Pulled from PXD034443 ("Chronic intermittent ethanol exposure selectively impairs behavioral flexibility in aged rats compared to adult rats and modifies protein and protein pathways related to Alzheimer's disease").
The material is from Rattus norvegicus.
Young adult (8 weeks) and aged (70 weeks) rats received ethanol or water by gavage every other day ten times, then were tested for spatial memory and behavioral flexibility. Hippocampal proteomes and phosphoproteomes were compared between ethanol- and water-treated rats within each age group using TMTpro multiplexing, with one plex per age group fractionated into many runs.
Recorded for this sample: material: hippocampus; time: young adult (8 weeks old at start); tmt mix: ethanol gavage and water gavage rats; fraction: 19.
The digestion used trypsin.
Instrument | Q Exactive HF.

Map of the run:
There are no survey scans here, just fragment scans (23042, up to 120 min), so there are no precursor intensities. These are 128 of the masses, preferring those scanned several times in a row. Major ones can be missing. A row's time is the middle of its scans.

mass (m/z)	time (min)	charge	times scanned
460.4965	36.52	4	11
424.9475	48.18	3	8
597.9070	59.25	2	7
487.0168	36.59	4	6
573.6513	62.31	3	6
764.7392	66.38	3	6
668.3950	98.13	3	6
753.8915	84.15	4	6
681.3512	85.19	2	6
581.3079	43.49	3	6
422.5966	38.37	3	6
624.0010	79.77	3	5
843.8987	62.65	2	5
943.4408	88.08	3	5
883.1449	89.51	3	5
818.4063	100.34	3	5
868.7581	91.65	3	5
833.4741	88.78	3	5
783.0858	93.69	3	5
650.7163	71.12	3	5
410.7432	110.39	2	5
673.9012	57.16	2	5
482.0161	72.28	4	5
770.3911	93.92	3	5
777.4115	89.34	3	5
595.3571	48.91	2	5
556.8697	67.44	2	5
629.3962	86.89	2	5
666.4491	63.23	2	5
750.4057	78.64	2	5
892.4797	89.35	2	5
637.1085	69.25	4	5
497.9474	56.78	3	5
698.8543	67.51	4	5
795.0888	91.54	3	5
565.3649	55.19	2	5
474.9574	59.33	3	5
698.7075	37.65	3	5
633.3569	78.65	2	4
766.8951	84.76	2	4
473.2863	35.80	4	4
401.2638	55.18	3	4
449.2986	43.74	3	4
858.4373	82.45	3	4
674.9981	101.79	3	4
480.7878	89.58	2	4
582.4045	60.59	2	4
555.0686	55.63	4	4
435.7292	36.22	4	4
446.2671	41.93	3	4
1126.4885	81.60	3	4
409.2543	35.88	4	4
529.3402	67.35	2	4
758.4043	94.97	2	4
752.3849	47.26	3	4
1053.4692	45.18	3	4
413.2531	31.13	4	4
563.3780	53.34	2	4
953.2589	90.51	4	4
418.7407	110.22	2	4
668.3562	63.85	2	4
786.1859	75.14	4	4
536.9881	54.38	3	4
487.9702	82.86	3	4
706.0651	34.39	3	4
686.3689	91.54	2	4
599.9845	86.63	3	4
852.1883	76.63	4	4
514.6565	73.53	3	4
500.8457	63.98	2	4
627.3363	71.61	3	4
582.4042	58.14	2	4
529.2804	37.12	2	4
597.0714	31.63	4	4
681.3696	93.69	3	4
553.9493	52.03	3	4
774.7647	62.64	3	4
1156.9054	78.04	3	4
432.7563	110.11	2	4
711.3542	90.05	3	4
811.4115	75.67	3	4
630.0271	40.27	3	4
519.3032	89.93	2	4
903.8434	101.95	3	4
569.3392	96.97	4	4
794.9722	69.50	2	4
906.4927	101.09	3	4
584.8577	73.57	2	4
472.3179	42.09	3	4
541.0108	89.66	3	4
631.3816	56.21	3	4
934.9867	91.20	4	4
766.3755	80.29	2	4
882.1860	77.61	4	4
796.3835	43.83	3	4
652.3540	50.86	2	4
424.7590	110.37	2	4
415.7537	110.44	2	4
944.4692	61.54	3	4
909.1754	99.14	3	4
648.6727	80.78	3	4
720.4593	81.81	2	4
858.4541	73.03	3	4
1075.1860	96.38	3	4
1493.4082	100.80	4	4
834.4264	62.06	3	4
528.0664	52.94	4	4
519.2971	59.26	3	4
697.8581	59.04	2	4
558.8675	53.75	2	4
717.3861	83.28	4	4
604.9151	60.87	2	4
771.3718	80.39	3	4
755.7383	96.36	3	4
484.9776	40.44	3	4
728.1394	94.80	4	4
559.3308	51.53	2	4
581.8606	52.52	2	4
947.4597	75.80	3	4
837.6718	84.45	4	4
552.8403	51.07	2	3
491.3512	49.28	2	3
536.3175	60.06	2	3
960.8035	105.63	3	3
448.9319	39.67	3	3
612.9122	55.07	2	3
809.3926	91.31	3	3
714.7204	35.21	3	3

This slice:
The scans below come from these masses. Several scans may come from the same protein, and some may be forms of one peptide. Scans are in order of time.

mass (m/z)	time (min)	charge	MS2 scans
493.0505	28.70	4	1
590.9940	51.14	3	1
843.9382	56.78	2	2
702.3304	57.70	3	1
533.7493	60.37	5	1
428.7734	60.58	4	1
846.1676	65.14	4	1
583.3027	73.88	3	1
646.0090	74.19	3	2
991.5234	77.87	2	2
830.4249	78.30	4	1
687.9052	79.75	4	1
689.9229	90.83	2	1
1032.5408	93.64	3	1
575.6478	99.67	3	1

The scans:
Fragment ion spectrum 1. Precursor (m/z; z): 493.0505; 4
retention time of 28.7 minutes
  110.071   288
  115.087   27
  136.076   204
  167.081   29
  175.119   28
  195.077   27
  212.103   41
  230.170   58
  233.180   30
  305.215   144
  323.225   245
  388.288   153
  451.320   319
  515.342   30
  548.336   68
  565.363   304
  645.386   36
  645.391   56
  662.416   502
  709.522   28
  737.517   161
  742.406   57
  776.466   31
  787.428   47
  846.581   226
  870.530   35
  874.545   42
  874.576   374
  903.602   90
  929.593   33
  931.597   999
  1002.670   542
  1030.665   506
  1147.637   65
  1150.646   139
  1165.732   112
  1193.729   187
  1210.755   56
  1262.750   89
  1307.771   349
Assigned peaks:
mz,ion
451.320,y1 +K(+304.21)
565.363,y2 +N
662.416,y3 +P
776.466,y4 +N
737.517,b1 +(+304.21)-K(+304.21)
874.576,b2 +H
931.597,b3 +G
1030.665,b4 +V
1193.729,b5 +Y
1307.771,b6 +N
548.336,y2-NH3
645.391,y3-NH3
645.386,b6-H2O²⁺
709.522,a1
846.581,a2
903.602,a3
1002.670,a4
1165.732,a5
212.103,int(NP)
110.071,Imm-H
136.076,Imm-Y
305.215,cleaved tag
Match: (+304.21)-K(+304.21)HGVYNPNK(+304.21), probability 99%
From: Malate dehydrogenase, mitochondrial (Mdh2, P04636)

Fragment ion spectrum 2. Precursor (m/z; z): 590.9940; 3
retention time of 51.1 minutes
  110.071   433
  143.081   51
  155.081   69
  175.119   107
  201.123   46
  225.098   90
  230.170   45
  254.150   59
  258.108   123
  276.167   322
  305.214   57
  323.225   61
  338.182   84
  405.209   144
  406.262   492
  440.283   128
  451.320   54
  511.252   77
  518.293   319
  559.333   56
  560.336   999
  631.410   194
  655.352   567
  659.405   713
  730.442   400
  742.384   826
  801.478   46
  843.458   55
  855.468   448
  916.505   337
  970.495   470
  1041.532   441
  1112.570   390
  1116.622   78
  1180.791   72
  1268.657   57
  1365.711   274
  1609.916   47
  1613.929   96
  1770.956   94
Assigned peaks:
mz,ion
175.119,y1 +R
276.167,y2 +T
405.209,y3 +E
518.293,y4 +I
655.352,y5 +H
742.384,y6 +S
855.468,y7 +L
970.495,y8 +D
1041.532,y9 +A
1112.570,y10 +A
1268.657,y12 +GV
1365.711,y13 +P
406.262,b1 +(+304.21)-T
560.336,b3 +PG
659.405,b4 +V
730.442,b5 +A
801.478,b6 +A
916.505,b7 +D
1116.622,b9 +LS
631.410,a4
1770.956,p
143.081,int(AA)
155.081,int(PG)
201.123,int(LS)
225.098,int(SH)
254.150,int(PGV)
258.108,int(AAD)
338.182,int(LSH)
511.252,int(PGVAAD)
110.071,Imm-H
305.214,cleaved tag
Match: (+304.21)-TPGVAADLSHIETR, probability 99%
From: Malate dehydrogenase, mitochondrial (Mdh2, P04636)

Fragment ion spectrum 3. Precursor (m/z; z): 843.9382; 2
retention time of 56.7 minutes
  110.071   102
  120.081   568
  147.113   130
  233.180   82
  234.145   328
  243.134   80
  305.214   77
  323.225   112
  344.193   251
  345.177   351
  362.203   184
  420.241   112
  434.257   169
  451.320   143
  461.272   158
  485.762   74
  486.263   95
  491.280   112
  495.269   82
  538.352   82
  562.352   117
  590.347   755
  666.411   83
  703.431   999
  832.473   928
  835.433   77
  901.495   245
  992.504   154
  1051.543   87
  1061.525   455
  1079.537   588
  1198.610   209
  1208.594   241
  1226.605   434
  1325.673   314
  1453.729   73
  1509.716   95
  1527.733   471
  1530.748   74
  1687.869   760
Assigned peaks:
mz,ion
451.320,y1 +K(+304.21)
538.352,y2 +S
666.411,y3 +Q
491.280,y6-H2O²⁺
835.433,p-NH3²⁺
120.081,Imm-F
305.214,cleaved tag
Match: EGVIEC(+57.02)SFVQSK(+304.21), probability 35%; or (+304.21)-ERRGGSQYSEGR isolated at M+1, probability 10%; or other, probability 55%
From: Malate dehydrogenase, mitochondrial (Mdh2, P04636), if the peptide is right

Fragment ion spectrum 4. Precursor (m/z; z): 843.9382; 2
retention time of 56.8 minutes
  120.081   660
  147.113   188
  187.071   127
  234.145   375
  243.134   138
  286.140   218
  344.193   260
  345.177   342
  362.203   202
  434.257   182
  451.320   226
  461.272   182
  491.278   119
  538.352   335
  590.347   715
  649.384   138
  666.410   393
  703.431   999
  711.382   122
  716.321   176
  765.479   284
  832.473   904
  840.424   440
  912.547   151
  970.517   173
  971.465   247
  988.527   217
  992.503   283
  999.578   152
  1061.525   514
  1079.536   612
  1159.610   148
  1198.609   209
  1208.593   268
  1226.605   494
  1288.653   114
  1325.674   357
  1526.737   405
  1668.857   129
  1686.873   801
Assigned peaks:
mz,ion
451.320,y1 +K(+304.21)
538.352,y2 +S
666.410,y3 +Q
765.479,y4 +V
912.547,y5 +F
999.578,y6 +S
1159.610,y7 +C(+57.02)
1288.653,y8 +E
187.071,b2 +EG
286.140,b3 +V
649.384,y3-NH3
1686.873,p
120.081,Imm-F
Match: EGVIEC(+57.02)SFVQSK(+304.21), probability 99%
From: Malate dehydrogenase, mitochondrial (Mdh2, P04636)

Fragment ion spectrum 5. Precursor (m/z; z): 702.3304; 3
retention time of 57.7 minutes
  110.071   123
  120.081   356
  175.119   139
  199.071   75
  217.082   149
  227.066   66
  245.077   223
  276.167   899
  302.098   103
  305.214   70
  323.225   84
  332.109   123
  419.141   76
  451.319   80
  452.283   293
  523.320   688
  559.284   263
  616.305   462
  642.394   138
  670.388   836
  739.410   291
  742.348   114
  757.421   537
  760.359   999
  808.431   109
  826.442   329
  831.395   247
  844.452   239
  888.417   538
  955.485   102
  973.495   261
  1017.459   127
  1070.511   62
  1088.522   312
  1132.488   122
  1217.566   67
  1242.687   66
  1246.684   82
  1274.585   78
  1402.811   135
Assigned peaks:
mz,ion
175.119,y1 +R
276.167,y2 +T
559.284,y5 +PAD
616.305,y6 +G
760.359,y8 +GS
831.395,y9 +A
888.417,y10 +G
1017.459,y11 +E
1132.488,y12 +D
452.283,b1 +(+304.21)-F
523.320,b2 +A
670.388,b3 +F
757.421,b4 +S
844.452,b5 +S
973.495,b6 +E
1088.522,b7 +D
1217.566,b8 +E
1274.585,b9 +G
742.348,y8-H2O
739.410,b4-H2O
826.442,b5-H2O
955.485,b6-H2O
1070.511,b7-H2O
642.394,a3
199.071,int(SE-H2O)
217.082,int(SE)
227.066,int(ED-H2O)
245.077,int(ED)
302.098,int(DEG)
332.109,int(SED)
419.141,int(SSED)
120.081,Imm-F
305.214,cleaved tag
Match: (+304.21)-FAFSSEDEGAGSGPADTR, probability 99%
From: non-specific serine/threonine protein kinase (Mast3, A0A8I6A5R8)

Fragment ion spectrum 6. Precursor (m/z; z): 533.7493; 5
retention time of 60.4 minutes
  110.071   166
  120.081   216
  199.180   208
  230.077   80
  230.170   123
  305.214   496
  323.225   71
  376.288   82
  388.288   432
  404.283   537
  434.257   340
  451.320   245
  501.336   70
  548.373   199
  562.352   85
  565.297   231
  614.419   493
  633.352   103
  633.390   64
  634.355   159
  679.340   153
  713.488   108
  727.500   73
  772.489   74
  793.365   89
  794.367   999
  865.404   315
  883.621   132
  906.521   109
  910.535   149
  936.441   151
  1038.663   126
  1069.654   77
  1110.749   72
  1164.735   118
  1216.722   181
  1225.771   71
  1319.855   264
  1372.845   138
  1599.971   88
Assigned peaks:
mz,ion
451.320,y1 +K(+304.21)
548.373,y2 +P
1319.855,y6
404.283,b1 +(+304.21)-V
501.336,b2 +P
614.419,b3 +L
713.488,b4 +V
376.288,a1
633.390,int(AEK(+304.21))
772.489,int(EK(+304.21)PL)
305.214,cleaved tag
Match: (+304.21)-VPLVAEK(+304.21)PLK(+304.21)EPK(+304.21), probability 99%
From: Glycine--tRNA ligase (Gars1, Q5I0G4)

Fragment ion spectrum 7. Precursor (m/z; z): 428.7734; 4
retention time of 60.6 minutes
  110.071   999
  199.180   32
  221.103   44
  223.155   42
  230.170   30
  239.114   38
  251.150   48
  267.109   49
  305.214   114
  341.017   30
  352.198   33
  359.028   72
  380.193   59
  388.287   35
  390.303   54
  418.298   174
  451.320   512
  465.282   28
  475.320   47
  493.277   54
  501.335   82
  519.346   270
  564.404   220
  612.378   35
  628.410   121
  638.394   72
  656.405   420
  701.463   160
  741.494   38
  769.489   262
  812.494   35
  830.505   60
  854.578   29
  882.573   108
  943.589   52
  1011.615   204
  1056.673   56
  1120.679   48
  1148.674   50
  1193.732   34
Assigned peaks:
mz,ion
451.320,y1 +K(+304.21)
564.404,y2 +L
701.463,y3 +H
830.505,y4 +E
943.589,y5 +I
1056.673,y6 +L
1193.732,y7 +H
418.298,b1 +(+304.21)-L
519.346,b2 +T
656.405,b3 +H
769.489,b4 +L
882.573,b5 +I
1011.615,b6 +E
1148.674,b7 +H
812.494,y4-H2O
501.335,b2-H2O
638.394,b3-H2O
390.303,a1
628.410,a3
741.494,a4
854.578,a5
1120.679,a7
221.103,int(TH-H2O)
223.155,int(HL-CO)
239.114,int(TH)
251.150,int(HL)
267.109,int(EH)
352.198,int(THL)
380.193,int(IEH)
465.282,int(THLI)
493.277,int(HLIE)
110.071,Imm-H
305.214,cleaved tag
Match: (+304.21)-LTHLIEHLK(+304.21), probability 99%
From: Pericentriolar material 1 (Pcm1, A0A8I5ZUW5)

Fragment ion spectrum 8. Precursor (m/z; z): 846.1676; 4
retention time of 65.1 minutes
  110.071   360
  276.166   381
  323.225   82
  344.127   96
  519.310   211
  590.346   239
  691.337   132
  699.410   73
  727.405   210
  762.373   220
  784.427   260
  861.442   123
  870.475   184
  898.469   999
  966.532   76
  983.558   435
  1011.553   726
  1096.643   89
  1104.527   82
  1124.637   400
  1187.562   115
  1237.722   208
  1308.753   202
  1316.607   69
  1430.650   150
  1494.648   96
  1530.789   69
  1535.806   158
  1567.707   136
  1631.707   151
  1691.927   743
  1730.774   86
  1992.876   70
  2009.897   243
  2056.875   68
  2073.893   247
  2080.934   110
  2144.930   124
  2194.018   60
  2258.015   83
Assigned peaks:
mz,ion
276.166,y2 +TR
691.337,y7
762.373,y8 +A
861.442,y9 +V
1104.527,y11 +NE
1494.648,y14 +NEM(+15.99)
1631.707,y15 +H
1730.774,y16 +V
2073.893,y19 +PMD
2144.930,y20 +A
2258.015,y21 +L
519.310,b2 +(+304.21)-VD
590.346,b3 +A
727.405,b4 +H
784.427,b5 +G
898.469,b6 +N
1011.553,b7 +I
1124.637,b8 +L
1237.722,b9 +L
1308.753,b10 +A
1187.562,y12-CH4SO
1316.607,y13-CH4SO
1430.650,y14-CH4SO
1567.707,y15-CH4SO
2009.897,y19-CH4SO
2056.875,y19-NH3
2080.934,y20-CH4SO
2194.018,y21-CH4SO
699.410,a4
870.475,a6
983.558,a7
1096.643,a8
344.127,int(PMD)
110.071,Imm-H
Match: (+304.21)-VDAHGNILLAPMDVHNEM(+15.99)NEVAGSVGDTR, probability 99%
From: Gamma-aminobutyric acid receptor subunit beta-3 (Gabrb3, P63079)

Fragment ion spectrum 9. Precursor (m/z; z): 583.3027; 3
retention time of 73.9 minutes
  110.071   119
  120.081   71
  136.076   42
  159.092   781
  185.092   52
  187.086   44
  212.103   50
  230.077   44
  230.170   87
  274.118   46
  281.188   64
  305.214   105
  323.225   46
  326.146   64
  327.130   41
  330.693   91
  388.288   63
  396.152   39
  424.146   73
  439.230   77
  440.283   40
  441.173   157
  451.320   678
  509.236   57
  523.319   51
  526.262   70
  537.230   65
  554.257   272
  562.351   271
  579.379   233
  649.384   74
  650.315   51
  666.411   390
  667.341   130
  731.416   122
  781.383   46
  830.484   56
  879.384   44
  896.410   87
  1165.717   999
Assigned peaks:
mz,ion
451.320,y1 +K(+304.21)
579.379,y2 +Q
666.411,y3 +S
327.130,b3 +DPN
441.173,b4 +N
554.257,b5 +L
667.341,b6 +L
781.383,b7 +N
896.410,b8 +D
562.351,y2-NH3
649.384,y3-NH3
424.146,b4-NH3
537.230,b5-NH3
650.315,b6-NH3
879.384,b8-NH3
185.092,a2
526.262,a5
212.103,int(PN)
230.077,int(ND)
274.118,int(WS)
326.146,int(PNN)
439.230,int(PNNL)
159.092,Imm-W
305.214,cleaved tag
Match: DPNNLLNDWSQK(+304.21), probability 99%
From: 26S proteasome non-ATPase regulatory subunit 12 (Psmd12, Q5XIC6)

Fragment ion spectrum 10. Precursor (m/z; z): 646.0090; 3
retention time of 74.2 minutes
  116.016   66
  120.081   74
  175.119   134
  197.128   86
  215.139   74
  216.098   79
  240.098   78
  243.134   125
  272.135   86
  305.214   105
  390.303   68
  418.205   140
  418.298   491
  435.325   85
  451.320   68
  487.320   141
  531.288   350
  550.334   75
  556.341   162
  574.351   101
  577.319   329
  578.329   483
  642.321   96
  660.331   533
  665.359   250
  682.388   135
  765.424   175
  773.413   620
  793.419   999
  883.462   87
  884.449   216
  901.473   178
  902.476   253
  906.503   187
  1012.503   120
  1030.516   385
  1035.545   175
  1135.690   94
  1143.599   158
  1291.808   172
Assigned peaks:
mz,ion
175.119,y1 +R
418.205,y3 +EN
531.288,y4 +L
660.331,y5 +E
773.413,y6 +L
901.473,y7 +Q
1030.516,y8 +E
1143.599,y9 +L
418.298,b1 +(+304.21)-L
578.329,b2 +C(+57.02)
665.359,b3 +S
793.419,b4 +Q
906.503,b5 +L
1035.545,b6 +E
272.135,y2-NH3
642.321,y5-H2O
883.462,y7-H2O
884.449,y7-NH3
1012.503,y8-H2O
390.303,a1
550.334,a2
765.424,a4
215.139,int(LE-CO)
216.098,int(SQ)
243.134,int(LE)
305.214,cleaved tag
Match: (+304.21)-LC(+57.02)SQLEQLELENR, probability 99%
From: GRIP1-associated protein 1 (Gripap1, Q9JHZ4)

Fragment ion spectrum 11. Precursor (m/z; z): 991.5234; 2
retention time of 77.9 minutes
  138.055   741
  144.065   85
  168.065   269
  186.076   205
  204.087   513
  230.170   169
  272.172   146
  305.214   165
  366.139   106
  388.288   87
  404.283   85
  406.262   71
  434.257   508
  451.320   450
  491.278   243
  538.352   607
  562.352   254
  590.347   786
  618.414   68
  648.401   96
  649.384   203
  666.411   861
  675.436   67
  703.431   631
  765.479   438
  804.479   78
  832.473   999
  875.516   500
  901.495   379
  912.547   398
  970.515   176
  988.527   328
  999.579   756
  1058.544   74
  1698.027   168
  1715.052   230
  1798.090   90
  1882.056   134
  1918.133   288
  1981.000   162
Relative to scan 4, the neutral mass is about 295.17 Da heavier. Shared peaks include scan 4's y1, y2, y3, y4, y5 and y6.
Assigned peaks:
mz,ion
451.320,y1 +K(+304.21)
538.352,y2 +S
666.411,y3 +Q
765.479,y4 +V
912.547,y5 +F
999.579,y6 +S
434.257,b1 +(+304.21)-E
491.278,b2 +G
590.347,b3 +V
703.431,b4 +I
832.473,b5 +E
648.401,y3-H2O
649.384,y3-NH3
406.262,a1
562.352,a3
675.436,a4
804.479,a5
305.214,cleaved tag
Match: (+304.21)-EGVIEC(+47.98)SFVQSK(+304.21), probability 90%
From: Malate dehydrogenase, mitochondrial (Mdh2, P04636)

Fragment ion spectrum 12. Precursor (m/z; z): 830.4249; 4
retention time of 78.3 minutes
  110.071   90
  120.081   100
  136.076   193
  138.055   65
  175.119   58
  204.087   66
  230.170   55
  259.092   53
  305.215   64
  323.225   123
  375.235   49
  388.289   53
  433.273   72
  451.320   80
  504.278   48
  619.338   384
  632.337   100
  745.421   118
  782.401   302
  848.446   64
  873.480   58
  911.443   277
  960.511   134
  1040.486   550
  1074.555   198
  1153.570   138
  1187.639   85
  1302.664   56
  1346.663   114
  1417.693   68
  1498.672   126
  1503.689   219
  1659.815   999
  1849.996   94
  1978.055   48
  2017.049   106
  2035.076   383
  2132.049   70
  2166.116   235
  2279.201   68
Assigned peaks:
mz,ion
175.119,y1 +R
375.235,y3 +SL
504.278,y4 +E
632.337,y5 +Q
745.421,y6 +L
873.480,y7 +Q
960.511,y8 +S
1074.555,y9 +N
1187.639,y10 +L
1302.664,y11 +D
1417.693,y12 +D
1849.996,y13 +K(+304.21)
1978.055,y14 +Q
2035.076,y15 +G
2166.116,y16 +M
2279.201,y17 +L
433.273,b1 +(+304.21)-Q
619.338,b3 +AD
782.401,b4 +Y
911.443,b5 +E
1040.486,b6 +E
1153.570,b7 +L
2132.049,b13
259.092,int(EE)
136.076,Imm-Y
305.215,cleaved tag
Match: (+304.21)-QADYEELMGQK(+304.21)DDLNSQLQESLR, probability 99%
From: GRIP1-associated protein 1 (Gripap1, Q9JHZ4)

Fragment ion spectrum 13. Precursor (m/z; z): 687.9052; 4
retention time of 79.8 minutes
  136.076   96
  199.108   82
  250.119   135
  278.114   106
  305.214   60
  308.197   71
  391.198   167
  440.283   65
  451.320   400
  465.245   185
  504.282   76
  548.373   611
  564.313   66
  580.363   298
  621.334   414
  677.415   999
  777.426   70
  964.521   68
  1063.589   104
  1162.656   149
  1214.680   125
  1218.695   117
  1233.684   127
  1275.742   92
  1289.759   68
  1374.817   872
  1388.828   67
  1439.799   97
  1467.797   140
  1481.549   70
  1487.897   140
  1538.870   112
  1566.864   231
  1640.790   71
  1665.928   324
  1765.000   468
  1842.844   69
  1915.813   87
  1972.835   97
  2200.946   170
Assigned peaks:
mz,ion
451.320,y1 +K(+304.21)
580.363,y2 +E
677.415,y3 +P
1233.684,b7
1467.797,b9 +PH
1566.864,b10 +V
1665.928,b11 +V
1765.000,b12 +V
564.313,b2-H2O
1439.799,a9
1538.870,a10
308.197,int(PPL)
136.076,Imm-Y
305.214,cleaved tag
Match: (+304.21)-NYLLVYYPHVVVPPLPEK(+304.21), probability 90%
From: Sorting nexin-4 (Snx4, A0A8I6AAD8)

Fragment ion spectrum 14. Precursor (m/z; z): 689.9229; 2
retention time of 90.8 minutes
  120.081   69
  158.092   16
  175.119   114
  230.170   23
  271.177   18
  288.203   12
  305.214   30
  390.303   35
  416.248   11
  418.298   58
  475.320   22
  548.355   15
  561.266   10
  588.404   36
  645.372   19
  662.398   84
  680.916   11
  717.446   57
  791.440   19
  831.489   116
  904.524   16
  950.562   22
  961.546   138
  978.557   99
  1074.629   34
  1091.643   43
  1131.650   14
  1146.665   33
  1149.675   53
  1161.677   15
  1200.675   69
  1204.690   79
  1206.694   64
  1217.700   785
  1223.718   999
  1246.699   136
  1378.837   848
Assigned peaks:
mz,ion
175.119,y1 +R
288.203,y2 +L
548.355,y4 +FL
662.398,y5 +N
791.440,y6 +E
904.524,y7 +L
961.546,y8 +G
418.298,b1 +(+304.21)-I
475.320,b2 +G
588.404,b3 +L
717.446,b4 +E
831.489,b5 +N
978.557,b6 +F
1091.643,b7 +L
158.092,y1-NH3
271.177,y2-NH3
645.372,y5-NH3
390.303,a1
950.562,a6
680.916,p-H2O²⁺
1378.837,p
120.081,Imm-F
305.214,cleaved tag
Match: (+304.21)-IGLENFLLR, probability 99%
From: Sorting nexin-4 (Snx4, A0A8I6AAD8)

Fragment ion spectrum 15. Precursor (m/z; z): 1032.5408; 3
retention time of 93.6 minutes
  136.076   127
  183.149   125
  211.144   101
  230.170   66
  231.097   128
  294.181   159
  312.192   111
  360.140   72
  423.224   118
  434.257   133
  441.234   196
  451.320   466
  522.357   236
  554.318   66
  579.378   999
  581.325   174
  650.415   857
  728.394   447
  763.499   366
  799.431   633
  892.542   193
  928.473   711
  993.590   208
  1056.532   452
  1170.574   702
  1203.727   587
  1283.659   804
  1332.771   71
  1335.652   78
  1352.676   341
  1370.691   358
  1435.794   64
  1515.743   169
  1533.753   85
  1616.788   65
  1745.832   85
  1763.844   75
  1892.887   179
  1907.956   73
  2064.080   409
Assigned peaks:
mz,ion
451.320,y1 +K(+304.21)
522.357,y2 +A
579.378,y3 +G
650.415,y4 +A
763.499,y5 +I
892.542,y6 +E
993.590,y7 +T
1203.727,y9 +PL
1332.771,y10 +E
434.257,b1 +(+304.21)-E
581.325,b2 +F
728.394,b3 +F
799.431,b4 +A
928.473,b5 +E
1056.532,b6 +Q
1170.574,b7 +N
1283.659,b8 +L
1370.691,b9 +S
1533.753,b10 +Y
1763.844,b12 +TE
1892.887,b13 +E
1352.676,b9-H2O
1515.743,b10-H2O
1616.788,b11-H2O
1745.832,b12-H2O
183.149,int(PL-CO)
211.144,int(PL)
231.097,int(TE)
294.181,int(PLT-H2O)
312.192,int(PLT)
360.140,int(TEE)
441.234,int(EPLT)
554.318,int(PLTEI)
136.076,Imm-Y
Match: (+304.21)-EFFAEQNLSYTEEPLTEIAGAK(+304.21), probability 99%
From: Thiopurine S-methyltransferase (Tpmt, Q9Z0T0)

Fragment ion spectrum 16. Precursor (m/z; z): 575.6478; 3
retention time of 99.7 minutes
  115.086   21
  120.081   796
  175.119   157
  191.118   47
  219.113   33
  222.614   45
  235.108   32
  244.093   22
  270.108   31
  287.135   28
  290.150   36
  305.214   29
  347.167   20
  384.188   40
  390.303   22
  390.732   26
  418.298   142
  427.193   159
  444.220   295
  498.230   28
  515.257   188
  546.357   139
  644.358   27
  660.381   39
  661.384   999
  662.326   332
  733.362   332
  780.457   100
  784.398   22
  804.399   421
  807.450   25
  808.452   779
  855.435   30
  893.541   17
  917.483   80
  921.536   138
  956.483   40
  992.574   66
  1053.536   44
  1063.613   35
Assigned peaks:
mz,ion
175.119,y1 +R
347.167,y3 +GD
444.220,y4 +P
222.614,y4²⁺
515.257,y5 +A
662.326,y6 +F
733.362,y7 +A
804.399,y8 +A
917.483,y9 +L
418.298,b1 +(+304.21)-L
546.357,b2 +Q
661.384,b3 +D
808.452,b4 +F
921.536,b5 +L
992.574,b6 +A
1063.613,b7 +A
427.193,y4-NH3
498.230,y5-NH3
644.358,b3-NH3
390.303,a1
780.457,a4
893.541,a5
191.118,int(AF-CO)
219.113,int(AF)
244.093,int(QD)
270.108,int(PGD)
290.150,int(AAF)
120.081,Imm-F
305.214,cleaved tag
Match: (+304.21)-LQDFLAAFAPGDR, probability 99%
From: non-specific serine/threonine protein kinase (Mast3, A0A8I6A5R8)

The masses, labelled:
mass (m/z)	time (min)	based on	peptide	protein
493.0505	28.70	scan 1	(+304.21)-K(+304.21)HGVYNPNK(+304.21)	Mdh2
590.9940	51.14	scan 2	(+304.21)-TPGVAADLSHIETR	Mdh2
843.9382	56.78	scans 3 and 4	EGVIEC(+57.02)SFVQSK(+304.21)	Mdh2
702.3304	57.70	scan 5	(+304.21)-FAFSSEDEGAGSGPADTR	Mast3
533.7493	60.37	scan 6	(+304.21)-VPLVAEK(+304.21)PLK(+304.21)EPK(+304.21)	Gars1
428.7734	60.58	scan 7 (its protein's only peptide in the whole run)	(+304.21)-LTHLIEHLK(+304.21)	Pcm1 (rests on one peptide)
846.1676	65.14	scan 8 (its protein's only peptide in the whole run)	(+304.21)-VDAHGNILLAPMDVHNEM(+15.99)NEVAGSVGDTR	Gabrb3 (rests on one peptide)
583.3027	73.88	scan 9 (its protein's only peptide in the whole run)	DPNNLLNDWSQK(+304.21)	Psmd12 (rests on one peptide)
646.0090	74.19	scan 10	(+304.21)-LC(+57.02)SQLEQLELENR	Gripap1
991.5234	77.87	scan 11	(+304.21)-EGVIEC(+47.98)SFVQSK(+304.21)	Mdh2
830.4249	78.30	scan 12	(+304.21)-QADYEELMGQK(+304.21)DDLNSQLQESLR	Gripap1
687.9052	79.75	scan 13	(+304.21)-NYLLVYYPHVVVPPLPEK(+304.21)	Snx4
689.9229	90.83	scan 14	(+304.21)-IGLENFLLR	Snx4
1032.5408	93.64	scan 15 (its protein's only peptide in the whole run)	(+304.21)-EFFAEQNLSYTEEPLTEIAGAK(+304.21)	Tpmt (rests on one peptide)
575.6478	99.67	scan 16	(+304.21)-LQDFLAAFAPGDR	Mast3

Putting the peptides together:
- Scans 1, 2, 4 and 11: 3 peptides of Malate dehydrogenase, mitochondrial (Mdh2, P04636). These scans cover residues 61-74, 157-165 and 270-281 of its 338 residues. Scan 3 may belong here too.
- Scans 5 and 16: 2 peptides of non-specific serine/threonine protein kinase (Mast3, A0A8I6A5R8). These scans cover residues 222-234 and 819-836 of its 1330 residues.
- Scans 10 and 12: 2 peptides of GRIP1-associated protein 1 (Gripap1, Q9JHZ4). These scans cover residues 103-115 and 370-392 of its 837 residues.
- Scans 13 and 14: 2 peptides of Sorting nexin-4 (Snx4, A0A8I6AAD8). These scans cover residues 115-132 and 156-164 of its 461 residues.